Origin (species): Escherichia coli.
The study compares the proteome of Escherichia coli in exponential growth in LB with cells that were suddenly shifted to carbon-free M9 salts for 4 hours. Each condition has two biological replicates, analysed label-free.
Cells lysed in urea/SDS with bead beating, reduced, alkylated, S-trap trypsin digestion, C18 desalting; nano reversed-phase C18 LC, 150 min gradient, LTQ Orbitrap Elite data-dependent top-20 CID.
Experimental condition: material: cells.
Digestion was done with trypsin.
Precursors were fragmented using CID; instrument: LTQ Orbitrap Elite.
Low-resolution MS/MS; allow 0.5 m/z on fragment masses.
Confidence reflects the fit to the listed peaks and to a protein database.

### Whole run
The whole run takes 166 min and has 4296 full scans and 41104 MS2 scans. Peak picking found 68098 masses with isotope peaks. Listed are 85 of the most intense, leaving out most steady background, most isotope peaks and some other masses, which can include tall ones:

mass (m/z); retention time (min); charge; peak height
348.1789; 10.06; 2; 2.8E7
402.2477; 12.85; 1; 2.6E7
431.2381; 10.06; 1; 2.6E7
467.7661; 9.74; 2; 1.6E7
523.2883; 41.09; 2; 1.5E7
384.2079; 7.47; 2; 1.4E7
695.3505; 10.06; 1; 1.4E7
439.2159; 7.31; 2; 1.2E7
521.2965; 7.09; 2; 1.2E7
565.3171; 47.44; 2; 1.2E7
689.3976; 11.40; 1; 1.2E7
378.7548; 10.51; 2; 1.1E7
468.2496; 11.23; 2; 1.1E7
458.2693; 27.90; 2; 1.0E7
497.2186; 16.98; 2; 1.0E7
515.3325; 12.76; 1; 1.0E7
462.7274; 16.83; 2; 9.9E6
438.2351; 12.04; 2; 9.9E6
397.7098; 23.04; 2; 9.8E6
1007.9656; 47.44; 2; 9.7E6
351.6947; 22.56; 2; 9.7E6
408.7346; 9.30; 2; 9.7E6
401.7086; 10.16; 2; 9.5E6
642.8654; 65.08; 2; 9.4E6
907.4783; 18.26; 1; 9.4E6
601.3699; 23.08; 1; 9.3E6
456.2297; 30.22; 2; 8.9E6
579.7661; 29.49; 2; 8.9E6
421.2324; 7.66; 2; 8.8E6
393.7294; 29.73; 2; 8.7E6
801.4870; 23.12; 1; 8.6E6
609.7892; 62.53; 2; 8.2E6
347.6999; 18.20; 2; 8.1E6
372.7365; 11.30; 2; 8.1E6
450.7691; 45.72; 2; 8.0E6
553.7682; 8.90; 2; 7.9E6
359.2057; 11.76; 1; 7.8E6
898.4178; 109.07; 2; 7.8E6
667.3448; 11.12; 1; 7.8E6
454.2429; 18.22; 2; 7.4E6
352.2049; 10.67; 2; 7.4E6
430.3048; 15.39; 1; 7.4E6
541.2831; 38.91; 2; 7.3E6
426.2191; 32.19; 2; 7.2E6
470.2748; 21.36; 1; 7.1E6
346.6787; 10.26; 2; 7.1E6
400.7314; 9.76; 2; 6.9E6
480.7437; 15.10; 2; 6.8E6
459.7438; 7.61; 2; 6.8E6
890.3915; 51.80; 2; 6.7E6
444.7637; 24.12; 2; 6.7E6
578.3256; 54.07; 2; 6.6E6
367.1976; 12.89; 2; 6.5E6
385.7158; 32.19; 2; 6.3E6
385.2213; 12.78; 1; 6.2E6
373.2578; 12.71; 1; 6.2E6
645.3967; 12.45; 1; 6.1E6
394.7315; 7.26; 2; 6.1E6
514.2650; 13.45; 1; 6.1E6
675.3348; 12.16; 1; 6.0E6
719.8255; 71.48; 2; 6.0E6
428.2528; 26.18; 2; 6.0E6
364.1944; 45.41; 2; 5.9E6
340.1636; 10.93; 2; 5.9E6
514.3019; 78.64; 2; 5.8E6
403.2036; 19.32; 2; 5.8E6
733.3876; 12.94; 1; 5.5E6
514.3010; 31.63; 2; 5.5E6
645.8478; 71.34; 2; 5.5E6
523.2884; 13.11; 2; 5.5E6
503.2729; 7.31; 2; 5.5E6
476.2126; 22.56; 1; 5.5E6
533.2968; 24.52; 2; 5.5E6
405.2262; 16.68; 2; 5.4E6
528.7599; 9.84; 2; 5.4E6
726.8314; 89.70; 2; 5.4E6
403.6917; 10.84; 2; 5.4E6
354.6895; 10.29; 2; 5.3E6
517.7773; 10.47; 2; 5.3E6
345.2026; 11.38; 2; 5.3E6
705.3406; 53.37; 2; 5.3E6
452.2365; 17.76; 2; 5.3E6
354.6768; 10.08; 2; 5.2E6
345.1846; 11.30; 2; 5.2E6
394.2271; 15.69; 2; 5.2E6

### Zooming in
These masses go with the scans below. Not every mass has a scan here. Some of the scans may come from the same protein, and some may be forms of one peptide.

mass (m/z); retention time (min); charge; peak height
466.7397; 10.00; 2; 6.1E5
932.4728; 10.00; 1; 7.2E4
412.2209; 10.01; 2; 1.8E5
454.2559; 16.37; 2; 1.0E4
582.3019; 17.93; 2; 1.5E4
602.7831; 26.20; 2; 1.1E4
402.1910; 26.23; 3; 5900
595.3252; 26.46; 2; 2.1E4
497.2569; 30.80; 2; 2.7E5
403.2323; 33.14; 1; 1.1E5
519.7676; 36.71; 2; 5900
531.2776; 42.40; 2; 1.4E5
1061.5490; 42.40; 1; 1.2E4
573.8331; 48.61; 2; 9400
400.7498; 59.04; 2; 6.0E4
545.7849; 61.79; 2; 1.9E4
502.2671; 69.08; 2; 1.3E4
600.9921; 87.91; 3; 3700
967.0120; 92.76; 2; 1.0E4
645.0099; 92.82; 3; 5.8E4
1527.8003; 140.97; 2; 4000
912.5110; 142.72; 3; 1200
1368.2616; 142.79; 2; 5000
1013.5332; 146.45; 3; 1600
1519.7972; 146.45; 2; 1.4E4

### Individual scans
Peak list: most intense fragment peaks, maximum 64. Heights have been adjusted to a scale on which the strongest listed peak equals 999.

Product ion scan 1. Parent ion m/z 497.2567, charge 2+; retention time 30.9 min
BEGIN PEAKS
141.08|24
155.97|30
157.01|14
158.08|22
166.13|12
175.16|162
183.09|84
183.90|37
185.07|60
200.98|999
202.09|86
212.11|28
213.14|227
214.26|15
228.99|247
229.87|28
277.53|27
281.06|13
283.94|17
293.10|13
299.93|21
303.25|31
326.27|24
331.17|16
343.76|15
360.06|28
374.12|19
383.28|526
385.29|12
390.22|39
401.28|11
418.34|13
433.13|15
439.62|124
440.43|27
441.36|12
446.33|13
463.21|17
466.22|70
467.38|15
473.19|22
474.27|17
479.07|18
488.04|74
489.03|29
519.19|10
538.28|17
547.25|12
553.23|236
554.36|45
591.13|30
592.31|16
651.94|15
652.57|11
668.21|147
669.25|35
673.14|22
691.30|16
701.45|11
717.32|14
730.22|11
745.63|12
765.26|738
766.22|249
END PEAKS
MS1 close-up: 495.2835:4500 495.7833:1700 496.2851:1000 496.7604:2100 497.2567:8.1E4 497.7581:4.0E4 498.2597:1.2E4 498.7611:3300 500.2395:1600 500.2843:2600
Likeliest peptide: DLPDSYKR (confidence 99%)
Protein: GTPase Der (der, P0A6P6)
Annotation: 158.08: y1-NH3, 175.16: y1, 200.98: a2, 228.99: b2, 303.25: y2, 383.28: y6++, 439.62: y7++, 466.22: y3, 467.38: y3 isotope, 553.23: y4, 554.36: y4 isotope, 668.21: y5, 669.25: y5 isotope, 673.14: b6-H2O, 765.26: y6, 766.22: y6 isotope

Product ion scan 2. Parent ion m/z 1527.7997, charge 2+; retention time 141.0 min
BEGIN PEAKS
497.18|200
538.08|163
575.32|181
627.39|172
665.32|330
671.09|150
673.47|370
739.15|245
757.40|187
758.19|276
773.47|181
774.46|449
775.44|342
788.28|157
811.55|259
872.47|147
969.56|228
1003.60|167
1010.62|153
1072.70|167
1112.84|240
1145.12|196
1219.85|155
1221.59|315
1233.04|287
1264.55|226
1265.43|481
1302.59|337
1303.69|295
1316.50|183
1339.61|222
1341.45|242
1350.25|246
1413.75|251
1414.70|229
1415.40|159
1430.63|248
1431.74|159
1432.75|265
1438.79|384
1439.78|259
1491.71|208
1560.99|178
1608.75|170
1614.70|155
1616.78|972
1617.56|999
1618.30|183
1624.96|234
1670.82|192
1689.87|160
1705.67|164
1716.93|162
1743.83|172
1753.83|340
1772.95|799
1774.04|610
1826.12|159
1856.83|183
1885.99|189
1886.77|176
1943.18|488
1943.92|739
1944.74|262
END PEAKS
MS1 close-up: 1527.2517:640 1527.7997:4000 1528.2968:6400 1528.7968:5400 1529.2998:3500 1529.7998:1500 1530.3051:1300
Likeliest peptide: LQDGNVM[+15.9949]PQLGLGVWQASNEEVITAIQK (confidence 90%)
Protein: Methylglyoxal reductase DkgA (dkgA, Q46857)
Annotation: 627.39: b6, 673.47: y6, 757.40: b7-NH3, 774.46: b7, 1264.55: b12-H2O or y23++, 1302.59: y12, 1303.69: y12 isotope, 1339.61: b13, 1413.75: y13-NH3, 1414.70: y13-NH3 isotope, 1430.63: y13, 1431.74: y13 isotope, 1438.79: b14, 1439.78: b14 isotope, 1616.78: y14, 1624.96: b15, 1772.95: y16, 1774.04: y16 isotope, 1885.99: y17, 1943.18: y18

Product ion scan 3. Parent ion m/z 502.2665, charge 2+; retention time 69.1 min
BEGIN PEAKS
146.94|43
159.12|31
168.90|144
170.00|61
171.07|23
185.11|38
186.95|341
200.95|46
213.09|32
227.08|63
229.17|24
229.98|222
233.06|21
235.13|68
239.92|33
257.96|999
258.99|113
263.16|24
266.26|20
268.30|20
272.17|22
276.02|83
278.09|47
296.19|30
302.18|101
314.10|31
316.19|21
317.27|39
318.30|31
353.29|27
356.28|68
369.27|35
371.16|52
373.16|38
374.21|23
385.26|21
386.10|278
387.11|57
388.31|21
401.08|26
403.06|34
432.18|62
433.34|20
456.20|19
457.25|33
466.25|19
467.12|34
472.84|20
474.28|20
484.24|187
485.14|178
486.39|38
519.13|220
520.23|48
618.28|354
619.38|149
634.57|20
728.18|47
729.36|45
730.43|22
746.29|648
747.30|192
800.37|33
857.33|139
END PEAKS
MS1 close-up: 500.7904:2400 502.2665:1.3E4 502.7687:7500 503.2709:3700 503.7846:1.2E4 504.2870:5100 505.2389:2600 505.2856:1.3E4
Likeliest peptide: AWQVSDAVK (confidence 99%)
Protein: 2-dehydropantoate 2-reductase (panE, Q8XE72)
Annotation: 146.94: y1, 159.12: imm. W, 229.98: a2, 257.96: b2, 317.27: y3, 386.10: b3, 387.11: b3 isotope, 432.18: y4, 433.34: y4 isotope, 467.12: b4-H2O, 519.13: y5, 520.23: y5 isotope, 618.28: y6, 619.38: y6 isotope, 746.29: y7, 747.30: y7 isotope, 857.33: b8

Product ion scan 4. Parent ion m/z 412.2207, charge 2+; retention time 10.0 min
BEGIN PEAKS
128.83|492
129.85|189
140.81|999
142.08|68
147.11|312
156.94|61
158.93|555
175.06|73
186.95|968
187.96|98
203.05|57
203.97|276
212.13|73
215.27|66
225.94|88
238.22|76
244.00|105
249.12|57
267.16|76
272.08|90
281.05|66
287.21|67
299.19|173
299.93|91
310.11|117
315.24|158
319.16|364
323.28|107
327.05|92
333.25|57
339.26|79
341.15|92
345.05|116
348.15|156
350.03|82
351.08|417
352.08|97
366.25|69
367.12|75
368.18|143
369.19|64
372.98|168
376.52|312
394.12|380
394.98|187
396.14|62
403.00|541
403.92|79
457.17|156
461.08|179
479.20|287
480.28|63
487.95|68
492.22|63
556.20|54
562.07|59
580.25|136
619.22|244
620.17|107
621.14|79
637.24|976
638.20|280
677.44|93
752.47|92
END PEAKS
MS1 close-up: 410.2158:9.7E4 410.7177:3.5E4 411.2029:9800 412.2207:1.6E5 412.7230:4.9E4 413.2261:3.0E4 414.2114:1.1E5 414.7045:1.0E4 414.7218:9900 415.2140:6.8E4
Likeliest peptide: ADGTKFGK (confidence 99%)
Protein: Tyrosine--tRNA ligase (tyrS, P0AGK0)
Annotation: 147.11: y1, 158.93: a2, 186.95: b2, 203.97: y2, 225.94: b3-H2O, 244.00: b3, 319.16: y6++, 327.05: b4-H2O, 345.05: b4, 351.08: y3, 352.08: y3 isotope, 376.52: y7++, 403.00: prec-H2O++, 479.20: y4, 480.28: y4 isotope, 580.25: y5, 619.22: y6-H2O, 637.24: y6, 638.20: y6 isotope

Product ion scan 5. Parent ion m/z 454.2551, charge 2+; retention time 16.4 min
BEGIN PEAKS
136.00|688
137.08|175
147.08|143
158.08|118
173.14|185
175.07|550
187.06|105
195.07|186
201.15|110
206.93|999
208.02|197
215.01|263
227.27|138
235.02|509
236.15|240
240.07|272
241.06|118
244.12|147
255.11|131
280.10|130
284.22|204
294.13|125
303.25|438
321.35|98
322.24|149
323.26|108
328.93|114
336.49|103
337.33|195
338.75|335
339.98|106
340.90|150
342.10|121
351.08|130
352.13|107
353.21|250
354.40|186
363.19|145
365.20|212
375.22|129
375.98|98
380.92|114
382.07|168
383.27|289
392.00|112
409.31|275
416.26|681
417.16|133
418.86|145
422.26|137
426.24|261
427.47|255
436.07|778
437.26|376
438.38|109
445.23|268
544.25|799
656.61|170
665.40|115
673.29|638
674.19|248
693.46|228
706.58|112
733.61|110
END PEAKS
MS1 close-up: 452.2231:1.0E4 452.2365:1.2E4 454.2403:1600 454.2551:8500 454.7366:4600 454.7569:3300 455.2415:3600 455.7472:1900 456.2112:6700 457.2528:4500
Likeliest peptide: AYEKLQR (confidence 99%)
Protein: Ribosomal protein S12 methylthiotransferase accessory factor YcaO (ycaO, P75838)
Annotation: 136.00: imm. Y, 158.08: y1-NH3, 175.07: y1, 206.93: a2, 235.02: b2, 303.25: y2 or b5++, 337.33: y5++, 416.26: y3, 417.16: y3 isotope, 418.86: y6++, 445.23: prec-H2O++, 544.25: y4, 673.29: y5, 674.19: y5 isotope

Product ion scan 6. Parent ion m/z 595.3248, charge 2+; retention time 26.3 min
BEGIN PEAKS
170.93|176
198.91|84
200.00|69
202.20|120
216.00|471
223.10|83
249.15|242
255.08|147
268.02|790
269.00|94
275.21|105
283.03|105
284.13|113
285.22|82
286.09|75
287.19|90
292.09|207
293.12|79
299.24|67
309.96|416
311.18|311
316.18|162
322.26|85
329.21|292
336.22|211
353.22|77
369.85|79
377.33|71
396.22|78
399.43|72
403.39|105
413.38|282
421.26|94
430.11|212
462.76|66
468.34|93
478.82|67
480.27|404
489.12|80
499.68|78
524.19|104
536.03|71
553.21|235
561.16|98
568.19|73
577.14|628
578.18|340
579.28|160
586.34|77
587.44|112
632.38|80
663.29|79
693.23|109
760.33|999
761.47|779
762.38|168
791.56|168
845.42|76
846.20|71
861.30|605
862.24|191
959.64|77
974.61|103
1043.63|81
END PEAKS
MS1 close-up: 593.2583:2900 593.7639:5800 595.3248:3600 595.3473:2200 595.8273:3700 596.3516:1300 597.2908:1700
Likeliest peptide: NTLTPTQMRK (confidence 99%)
Protein: GTPase Der (der, P0A6P6)
Annotation: 198.91: b2-NH3, 216.00: b2, 329.21: b3, 430.11: b4, 478.82: y8-H2O++, 586.34: prec-H2O++, 663.29: y5, 760.33: y6, 861.30: y7, 862.24: y7 isotope, 974.61: y8

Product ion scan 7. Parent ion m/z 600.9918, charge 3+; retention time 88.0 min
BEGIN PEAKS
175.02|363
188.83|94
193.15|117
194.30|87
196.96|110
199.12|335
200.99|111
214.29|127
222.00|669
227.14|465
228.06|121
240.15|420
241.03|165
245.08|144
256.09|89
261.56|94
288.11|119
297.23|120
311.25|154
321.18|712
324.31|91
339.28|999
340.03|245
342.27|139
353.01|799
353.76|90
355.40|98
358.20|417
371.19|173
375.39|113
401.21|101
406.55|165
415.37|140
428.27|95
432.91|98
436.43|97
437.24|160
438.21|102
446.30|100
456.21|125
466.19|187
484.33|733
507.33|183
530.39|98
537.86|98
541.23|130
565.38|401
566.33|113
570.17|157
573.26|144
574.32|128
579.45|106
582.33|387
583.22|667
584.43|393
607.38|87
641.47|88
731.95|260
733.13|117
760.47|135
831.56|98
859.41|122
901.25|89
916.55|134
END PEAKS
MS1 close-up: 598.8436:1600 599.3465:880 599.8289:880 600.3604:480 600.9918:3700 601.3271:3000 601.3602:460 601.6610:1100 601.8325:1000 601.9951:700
Likeliest peptide: [-17.0265]-QKVPAKPVNC[+57.0215]MGLTFK (confidence 98%)
Protein: Dihydroorotate dehydrogenase (quinone) (pyrD, P0A7E2)
Annotation: 240.15: b2, 311.25: a3, 321.18: b3-H2O, 339.28: b3, 507.33: b5, 565.38: y5, 566.33: y5 isotope, 607.38: a6, 731.95: y13++, 831.56: b8

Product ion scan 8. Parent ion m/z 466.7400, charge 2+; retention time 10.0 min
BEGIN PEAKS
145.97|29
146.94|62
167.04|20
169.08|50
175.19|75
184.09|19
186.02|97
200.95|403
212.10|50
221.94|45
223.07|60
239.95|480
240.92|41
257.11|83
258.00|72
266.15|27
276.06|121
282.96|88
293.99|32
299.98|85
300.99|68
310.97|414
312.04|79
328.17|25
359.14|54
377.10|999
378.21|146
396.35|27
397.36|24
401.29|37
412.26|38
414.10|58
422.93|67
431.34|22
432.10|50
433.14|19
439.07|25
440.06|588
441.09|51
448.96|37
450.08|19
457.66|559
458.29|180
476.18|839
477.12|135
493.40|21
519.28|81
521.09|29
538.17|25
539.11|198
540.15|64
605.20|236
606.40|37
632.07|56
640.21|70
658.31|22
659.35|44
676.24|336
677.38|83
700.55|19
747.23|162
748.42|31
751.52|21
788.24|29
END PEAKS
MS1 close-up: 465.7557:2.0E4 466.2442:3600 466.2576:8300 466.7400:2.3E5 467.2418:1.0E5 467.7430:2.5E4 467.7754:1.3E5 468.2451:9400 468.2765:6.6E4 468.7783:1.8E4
Likeliest peptide: QQAEVTEK (confidence 99%)
Protein: Ribonuclease E (rne, P21513)
Annotation: 146.94: y1, 239.95: b2-NH3, 257.11: b2, 276.06: y2, 299.98: a3, 310.97: b3-NH3, 328.17: b3, 359.14: y3-H2O, 377.10: y3, 378.21: y3 isotope, 439.07: b4-H2O, 440.06: b4-NH3, 441.09: b4-NH3 isotope, 457.66: prec-H2O++, 476.18: y4, 477.12: y4 isotope, 538.17: b5-H2O, 539.11: b5-NH3, 540.15: b5-NH3 isotope, 605.20: y5, 606.40: y5 isotope, 640.21: b6-NH3, 658.31: y6-H2O, 676.24: y6, 677.38: y6 isotope

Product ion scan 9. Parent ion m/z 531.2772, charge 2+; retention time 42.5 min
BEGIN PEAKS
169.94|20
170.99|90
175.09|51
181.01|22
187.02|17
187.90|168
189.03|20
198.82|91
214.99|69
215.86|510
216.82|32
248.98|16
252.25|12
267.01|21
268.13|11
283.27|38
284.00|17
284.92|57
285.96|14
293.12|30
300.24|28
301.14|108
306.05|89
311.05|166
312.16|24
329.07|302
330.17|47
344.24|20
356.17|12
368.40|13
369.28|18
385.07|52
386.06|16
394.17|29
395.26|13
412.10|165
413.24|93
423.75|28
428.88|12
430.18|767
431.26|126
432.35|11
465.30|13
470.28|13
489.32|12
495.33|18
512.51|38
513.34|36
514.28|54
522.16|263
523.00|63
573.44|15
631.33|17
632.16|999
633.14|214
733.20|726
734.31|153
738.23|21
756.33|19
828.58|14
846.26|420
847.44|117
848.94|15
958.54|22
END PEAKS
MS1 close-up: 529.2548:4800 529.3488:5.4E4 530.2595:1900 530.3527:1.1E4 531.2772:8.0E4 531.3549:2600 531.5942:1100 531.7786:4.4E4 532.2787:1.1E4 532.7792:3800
Against scan 6, this peptide measures about 128.10 Da lighter. Shared peaks include scan 6's b2, b3 and b4. Moved by the same mass: scan 6's y6 to 632.16 (y5 here), y7 to 733.20 (y6 here), y8 to 846.26 (y7 here).
Likeliest peptide: NTLTPTQMR (confidence 99%)
Protein: GTPase Der (der, P0A6P6)
Annotation: 175.09: y1, 187.90: a2, 198.82: b2-NH3, 215.86: b2, 301.14: a3, 306.05: y2, 311.05: b3-H2O, 329.07: b3, 412.10: b4-H2O, 423.75: y7++, 430.18: b4, 431.26: b4 isotope, 522.16: prec-H2O++, 632.16: y5, 633.14: y5 isotope, 733.20: y6, 734.31: y6 isotope, 738.23: b7-H2O, 846.26: y7, 847.44: y7 isotope

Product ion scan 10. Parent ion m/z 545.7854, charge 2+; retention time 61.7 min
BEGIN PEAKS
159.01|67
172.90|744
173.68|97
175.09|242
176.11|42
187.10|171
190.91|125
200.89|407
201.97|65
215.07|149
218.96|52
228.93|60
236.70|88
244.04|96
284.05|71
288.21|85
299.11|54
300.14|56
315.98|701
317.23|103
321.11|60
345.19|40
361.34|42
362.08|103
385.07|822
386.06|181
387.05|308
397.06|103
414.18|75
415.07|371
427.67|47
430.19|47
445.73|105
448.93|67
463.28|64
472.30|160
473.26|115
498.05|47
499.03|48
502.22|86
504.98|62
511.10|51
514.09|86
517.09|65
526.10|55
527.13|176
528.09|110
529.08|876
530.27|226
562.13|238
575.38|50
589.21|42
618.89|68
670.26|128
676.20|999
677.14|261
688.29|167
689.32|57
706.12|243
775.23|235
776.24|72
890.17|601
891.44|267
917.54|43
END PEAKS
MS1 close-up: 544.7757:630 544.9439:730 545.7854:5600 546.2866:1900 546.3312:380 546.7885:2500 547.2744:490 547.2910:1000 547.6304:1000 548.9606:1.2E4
Likeliest peptide: SLDVM[+15.9949]GSPIR (confidence 99%)
Protein: GTPase Der (der, P0A6P6)
Annotation: 172.90: a2, 175.09: y1, 200.89: b2, 315.98: b3, 385.07: y3, 386.06: y3 isotope, 387.05: a4, 397.06: b4-H2O, 415.07: b4, 445.73: y8++, 502.22: y9++, 511.10: y5-H2O, 529.08: y5, 530.27: y5 isotope, 562.13: b5, 676.20: y6, 677.14: y6 isotope, 706.12: b7, 775.23: y7, 776.24: y7 isotope, 890.17: y8

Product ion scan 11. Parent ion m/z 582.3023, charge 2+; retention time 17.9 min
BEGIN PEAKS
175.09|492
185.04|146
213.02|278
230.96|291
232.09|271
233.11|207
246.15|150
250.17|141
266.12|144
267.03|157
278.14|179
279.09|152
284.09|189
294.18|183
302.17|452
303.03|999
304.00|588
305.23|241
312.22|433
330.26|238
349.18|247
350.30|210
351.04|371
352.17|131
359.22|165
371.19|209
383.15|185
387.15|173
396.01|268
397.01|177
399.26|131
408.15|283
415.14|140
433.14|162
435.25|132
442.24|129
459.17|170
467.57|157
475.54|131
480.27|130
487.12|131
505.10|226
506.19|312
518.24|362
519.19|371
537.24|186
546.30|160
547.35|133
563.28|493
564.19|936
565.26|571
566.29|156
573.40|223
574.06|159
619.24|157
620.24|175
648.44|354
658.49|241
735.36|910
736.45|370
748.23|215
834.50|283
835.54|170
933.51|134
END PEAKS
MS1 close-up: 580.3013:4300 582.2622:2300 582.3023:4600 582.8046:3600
Likeliest peptide: ETVVSESEKR (confidence 99%)
Protein: Aminodeoxychorismate synthase component 1 (pabB, P05041)
Annotation: 175.09: y1, 213.02: b2-H2O, 230.96: b2, 302.17: a3, 303.03: y2, 312.22: b3-H2O, 330.26: b3, 518.24: y9++, 519.19: y4, 573.40: prec-H2O++, 648.44: y5, 735.36: y6, 736.45: y6 isotope, 834.50: y7, 835.54: y7 isotope, 933.51: y8

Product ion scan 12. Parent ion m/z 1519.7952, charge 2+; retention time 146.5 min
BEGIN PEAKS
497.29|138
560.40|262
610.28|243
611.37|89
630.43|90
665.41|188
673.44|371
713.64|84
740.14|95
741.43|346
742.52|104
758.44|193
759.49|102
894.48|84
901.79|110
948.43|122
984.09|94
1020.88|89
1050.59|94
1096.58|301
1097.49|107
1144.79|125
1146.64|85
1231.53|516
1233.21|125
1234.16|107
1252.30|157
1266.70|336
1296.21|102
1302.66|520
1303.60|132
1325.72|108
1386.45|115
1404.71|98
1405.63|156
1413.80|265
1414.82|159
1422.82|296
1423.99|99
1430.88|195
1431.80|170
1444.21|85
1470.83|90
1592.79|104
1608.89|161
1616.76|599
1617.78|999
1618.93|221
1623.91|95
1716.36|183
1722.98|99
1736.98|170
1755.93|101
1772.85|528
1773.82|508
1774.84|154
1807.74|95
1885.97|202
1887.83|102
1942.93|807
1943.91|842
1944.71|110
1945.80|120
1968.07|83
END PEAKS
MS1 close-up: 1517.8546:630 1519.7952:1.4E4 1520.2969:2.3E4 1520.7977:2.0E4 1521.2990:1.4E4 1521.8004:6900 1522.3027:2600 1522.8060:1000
Relative to scan 2, this peptide measures about 16.01 Da lighter. The peaks in common include that scan's y6, y12, y13, y14, y16, y17 and y18. Shifted by that mass: that scan's b7 to 758.44, b14 to 1422.82, b15 to 1608.89.
Likeliest peptide: LQDGNVMPQLGLGVWQASNEEVITAIQK (confidence 90%)
Protein: Methylglyoxal reductase DkgA (dkgA, Q46857)
Annotation: 560.40: y5, 610.28: b6-NH3, 611.37: b6-NH3 isotope, 673.44: y6, 741.43: b7-NH3, 742.52: b7-NH3 isotope, 758.44: b7, 759.49: b7 isotope, 901.79: y8, 1096.58: b10, 1097.49: b10 isotope, 1144.79: y10, 1231.53: y11, 1266.70: b12, 1302.66: y12, 1303.60: y12 isotope, 1404.71: b14-H2O, 1405.63: b14-NH3, 1413.80: y13-NH3, 1414.82: y13-NH3 isotope, 1422.82: b14, 1423.99: b14 isotope, 1430.88: y13, 1431.80: y13 isotope, 1608.89: b15, 1616.76: y14, 1736.98: b16, 1755.93: y16-NH3, 1772.85: y16, 1773.82: y16 isotope, 1885.97: y17, 1942.93: y18, 1943.91: y18 isotope

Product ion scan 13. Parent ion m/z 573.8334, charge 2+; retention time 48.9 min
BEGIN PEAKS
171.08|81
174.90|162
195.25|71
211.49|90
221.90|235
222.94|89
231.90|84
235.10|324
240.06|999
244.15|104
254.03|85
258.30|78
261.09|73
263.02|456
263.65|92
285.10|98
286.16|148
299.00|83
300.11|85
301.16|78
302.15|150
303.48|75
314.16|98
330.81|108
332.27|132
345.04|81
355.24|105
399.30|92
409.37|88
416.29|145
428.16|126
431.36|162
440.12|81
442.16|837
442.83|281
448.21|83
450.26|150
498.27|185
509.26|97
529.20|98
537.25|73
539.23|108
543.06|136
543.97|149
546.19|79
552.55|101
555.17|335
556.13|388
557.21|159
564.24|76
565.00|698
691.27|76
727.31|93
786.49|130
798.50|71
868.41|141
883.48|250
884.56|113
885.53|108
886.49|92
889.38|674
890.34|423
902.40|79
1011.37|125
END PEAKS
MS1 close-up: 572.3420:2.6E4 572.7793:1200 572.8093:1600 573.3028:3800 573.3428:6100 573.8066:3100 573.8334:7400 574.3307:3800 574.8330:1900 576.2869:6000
Likeliest peptide: EKPTFLVANK (confidence 99%)
Protein: GTPase Der (der, P0A6P6)
Annotation: 240.06: b2-H2O, 244.15: y2-NH3, 258.30: b2, 261.09: y2, 314.16: y3-H2O, 332.27: y3, 355.24: b3, 428.16: a4, 431.36: y4, 509.26: y9++, 565.00: prec-H2O++, 691.27: y6, 798.50: b7-NH3, 868.41: b8-H2O, 889.38: y8, 890.34: y8 isotope

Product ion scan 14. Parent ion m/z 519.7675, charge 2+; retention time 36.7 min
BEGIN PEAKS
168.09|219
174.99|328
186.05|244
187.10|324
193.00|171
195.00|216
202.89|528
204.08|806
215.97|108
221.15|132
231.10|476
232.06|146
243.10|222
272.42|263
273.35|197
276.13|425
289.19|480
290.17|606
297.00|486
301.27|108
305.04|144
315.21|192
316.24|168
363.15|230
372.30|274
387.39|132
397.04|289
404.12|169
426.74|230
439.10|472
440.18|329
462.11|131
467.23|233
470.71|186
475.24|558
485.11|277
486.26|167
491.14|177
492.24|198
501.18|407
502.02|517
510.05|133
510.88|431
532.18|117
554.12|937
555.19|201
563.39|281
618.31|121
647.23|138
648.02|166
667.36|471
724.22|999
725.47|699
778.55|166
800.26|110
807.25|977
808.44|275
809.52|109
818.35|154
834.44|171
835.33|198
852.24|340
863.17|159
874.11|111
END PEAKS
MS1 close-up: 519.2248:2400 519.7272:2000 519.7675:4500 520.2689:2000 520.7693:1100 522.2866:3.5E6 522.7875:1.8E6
Likeliest peptide: VSQGIDYTR (confidence 99%)
Protein: Type IV methyl-directed restriction enzyme EcoKMcrB subunit (mcrB, P15005)
Annotation: 174.99: y1, 187.10: b2, 276.13: y2, 297.00: b3-H2O, 426.74: y7++, 439.10: y3, 467.23: b5-H2O, 485.11: b5, 510.88: prec-H2O++, 554.12: y4, 555.19: y4 isotope, 667.36: y5, 724.22: y6, 852.24: y7

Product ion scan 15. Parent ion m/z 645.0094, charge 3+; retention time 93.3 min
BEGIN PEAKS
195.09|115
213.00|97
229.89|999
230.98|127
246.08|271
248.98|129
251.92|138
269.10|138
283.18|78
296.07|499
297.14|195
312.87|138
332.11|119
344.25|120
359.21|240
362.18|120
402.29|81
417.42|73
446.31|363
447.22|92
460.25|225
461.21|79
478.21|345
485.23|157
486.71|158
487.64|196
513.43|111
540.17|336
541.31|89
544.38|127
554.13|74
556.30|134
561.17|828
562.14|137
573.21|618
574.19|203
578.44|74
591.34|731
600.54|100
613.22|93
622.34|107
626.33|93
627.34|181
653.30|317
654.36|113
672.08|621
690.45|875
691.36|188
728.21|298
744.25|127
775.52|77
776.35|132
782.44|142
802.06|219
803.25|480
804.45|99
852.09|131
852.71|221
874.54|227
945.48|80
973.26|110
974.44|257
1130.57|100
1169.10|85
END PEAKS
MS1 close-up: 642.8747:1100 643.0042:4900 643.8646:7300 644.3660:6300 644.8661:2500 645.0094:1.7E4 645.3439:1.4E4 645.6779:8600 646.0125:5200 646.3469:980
Likeliest peptide: TQTFIPGKDAALEDSIAR (confidence 99%)
Protein: Ribosomal protein S12 methylthiotransferase accessory factor YcaO (ycaO, P75838)
Annotation: 213.00: b2-NH3, 229.89: b2, 246.08: y2, 359.21: y3, 402.29: y7++, 446.31: y4, 447.22: y4 isotope, 460.25: b4-H2O, 478.21: b4, 561.17: y5, 562.14: y5 isotope, 573.21: b5-H2O, 574.19: b5-H2O isotope, 591.34: b5, 622.34: b12++, 672.08: y13++, 690.45: y6, 691.36: y6 isotope, 728.21: y14++ or b7-NH3, 744.25: b14++, 802.06: y15++, 803.25: y7, 804.45: y7 isotope, 852.71: y16++, 874.54: y8, 945.48: y9, 1130.57: b11

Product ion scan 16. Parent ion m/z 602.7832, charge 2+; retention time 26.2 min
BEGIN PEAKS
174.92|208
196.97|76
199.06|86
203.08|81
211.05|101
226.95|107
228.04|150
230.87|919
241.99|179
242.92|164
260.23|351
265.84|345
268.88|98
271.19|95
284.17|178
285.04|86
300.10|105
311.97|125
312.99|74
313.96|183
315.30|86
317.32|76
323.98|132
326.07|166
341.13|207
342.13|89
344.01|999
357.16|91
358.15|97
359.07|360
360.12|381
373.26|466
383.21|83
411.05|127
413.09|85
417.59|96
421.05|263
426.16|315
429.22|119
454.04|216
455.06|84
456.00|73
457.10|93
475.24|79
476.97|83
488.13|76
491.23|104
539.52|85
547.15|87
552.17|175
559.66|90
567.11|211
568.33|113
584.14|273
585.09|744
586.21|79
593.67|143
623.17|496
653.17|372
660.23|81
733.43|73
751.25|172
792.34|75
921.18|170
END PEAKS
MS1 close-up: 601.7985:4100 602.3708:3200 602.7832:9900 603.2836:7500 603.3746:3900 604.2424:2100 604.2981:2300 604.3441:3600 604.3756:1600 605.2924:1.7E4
Likeliest peptide: [-17.0265]-QNDLQAMHHK (confidence 99%)
Protein: Dihydroorotate dehydrogenase (quinone) (pyrD, P0A7E2)
Annotation: 284.17: y2, 323.98: b3-NH3, 341.13: b3, 421.05: y3, 454.04: b4, 455.06: b4 isotope, 547.15: y9++, 552.17: y4, 593.67: prec-H2O++, 623.17: y5, 653.17: b6, 751.25: y6

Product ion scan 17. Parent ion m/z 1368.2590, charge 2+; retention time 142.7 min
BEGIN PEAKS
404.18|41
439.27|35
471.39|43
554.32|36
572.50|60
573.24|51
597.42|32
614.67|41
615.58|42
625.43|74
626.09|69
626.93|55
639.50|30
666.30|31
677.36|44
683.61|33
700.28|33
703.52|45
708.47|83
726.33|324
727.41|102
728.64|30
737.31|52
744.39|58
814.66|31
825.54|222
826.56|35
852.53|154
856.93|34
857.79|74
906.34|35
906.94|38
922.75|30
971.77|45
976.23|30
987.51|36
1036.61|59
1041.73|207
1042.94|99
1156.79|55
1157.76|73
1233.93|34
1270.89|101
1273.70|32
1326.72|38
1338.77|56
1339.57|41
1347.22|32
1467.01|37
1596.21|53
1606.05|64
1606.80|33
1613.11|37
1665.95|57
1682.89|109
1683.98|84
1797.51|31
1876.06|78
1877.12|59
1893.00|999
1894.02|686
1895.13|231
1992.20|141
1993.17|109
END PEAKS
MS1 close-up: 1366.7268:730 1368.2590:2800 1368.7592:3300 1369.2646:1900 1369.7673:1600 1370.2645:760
Likeliest peptide: [+42.0106]-SVIETATVPLAQQQADALLNVKDLR (confidence 90%)
Protein: Oligopeptide transport ATP-binding protein OppD (oppD, P76027)
Annotation: 471.39: b4, 554.32: b5-H2O, 572.50: b5, 615.58: a6, 625.43: b6-H2O, 726.33: b7-H2O, 727.41: b7-H2O isotope, 825.54: b8-H2O, 826.56: b8-H2O isotope, 857.79: y7, 922.75: b9-H2O, 1041.73: y9, 1156.79: y10, 1338.77: y12-NH3, 1467.01: y13-NH3, 1665.95: y15-NH3, 1682.89: y15, 1683.98: y15 isotope, 1876.06: y17-NH3, 1877.12: y17-NH3 isotope, 1893.00: y17, 1894.02: y17 isotope, 1992.20: y18 or b19

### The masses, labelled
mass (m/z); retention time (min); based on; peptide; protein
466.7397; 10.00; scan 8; QQAEVTEK; rne
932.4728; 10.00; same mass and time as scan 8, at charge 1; QQAEVTEK; rne
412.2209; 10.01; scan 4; ADGTKFGK; tyrS
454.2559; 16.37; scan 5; AYEKLQR; ycaO
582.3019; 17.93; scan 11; ETVVSESEKR; pabB
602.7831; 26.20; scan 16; [-17.0265]-QNDLQAMHHK; pyrD
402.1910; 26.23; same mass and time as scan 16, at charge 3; [-17.0265]-QNDLQAMHHK; pyrD
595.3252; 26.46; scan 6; NTLTPTQMRK; der
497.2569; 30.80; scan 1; DLPDSYKR; der
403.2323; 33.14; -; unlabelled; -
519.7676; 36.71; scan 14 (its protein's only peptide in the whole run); VSQGIDYTR; mcrB (rests on one peptide)
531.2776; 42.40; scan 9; NTLTPTQMR; der
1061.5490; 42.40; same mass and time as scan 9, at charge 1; NTLTPTQMR; der
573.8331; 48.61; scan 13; EKPTFLVANK; der
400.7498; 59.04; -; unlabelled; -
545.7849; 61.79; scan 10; SLDVM[+15.9949]GSPIR; der
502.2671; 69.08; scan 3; AWQVSDAVK; panE
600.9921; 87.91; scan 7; [-17.0265]-QKVPAKPVNC[+57.0215]MGLTFK; pyrD
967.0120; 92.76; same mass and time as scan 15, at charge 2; TQTFIPGKDAALEDSIAR; ycaO
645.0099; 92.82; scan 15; TQTFIPGKDAALEDSIAR; ycaO
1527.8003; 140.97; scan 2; LQDGNVM[+15.9949]PQLGLGVWQASNEEVITAIQK; dkgA
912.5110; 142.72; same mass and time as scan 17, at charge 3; [+42.0106]-SVIETATVPLAQQQADALLNVKDLR; oppD
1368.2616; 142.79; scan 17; [+42.0106]-SVIETATVPLAQQQADALLNVKDLR; oppD
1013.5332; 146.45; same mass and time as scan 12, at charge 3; LQDGNVMPQLGLGVWQASNEEVITAIQK; dkgA
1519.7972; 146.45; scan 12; LQDGNVMPQLGLGVWQASNEEVITAIQK; dkgA

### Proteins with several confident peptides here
- Scans 1, 6, 9, 10 and 13: 5 peptides of GTPase Der (der, P0A6P6). These scans cover residues 110-119, 429-436, 445-454 and 469-478 of its 490 residues.
- Scans 5 and 15: 2 peptides of Ribosomal protein S12 methylthiotransferase accessory factor YcaO (ycaO, P75838). These scans cover residues 2-19 and 572-578 of its 586 residues.
- Scans 7 and 16: 2 peptides of Dihydroorotate dehydrogenase (quinone) (pyrD, P0A7E2). These scans cover residues 40-55 and 201-210 of its 336 residues.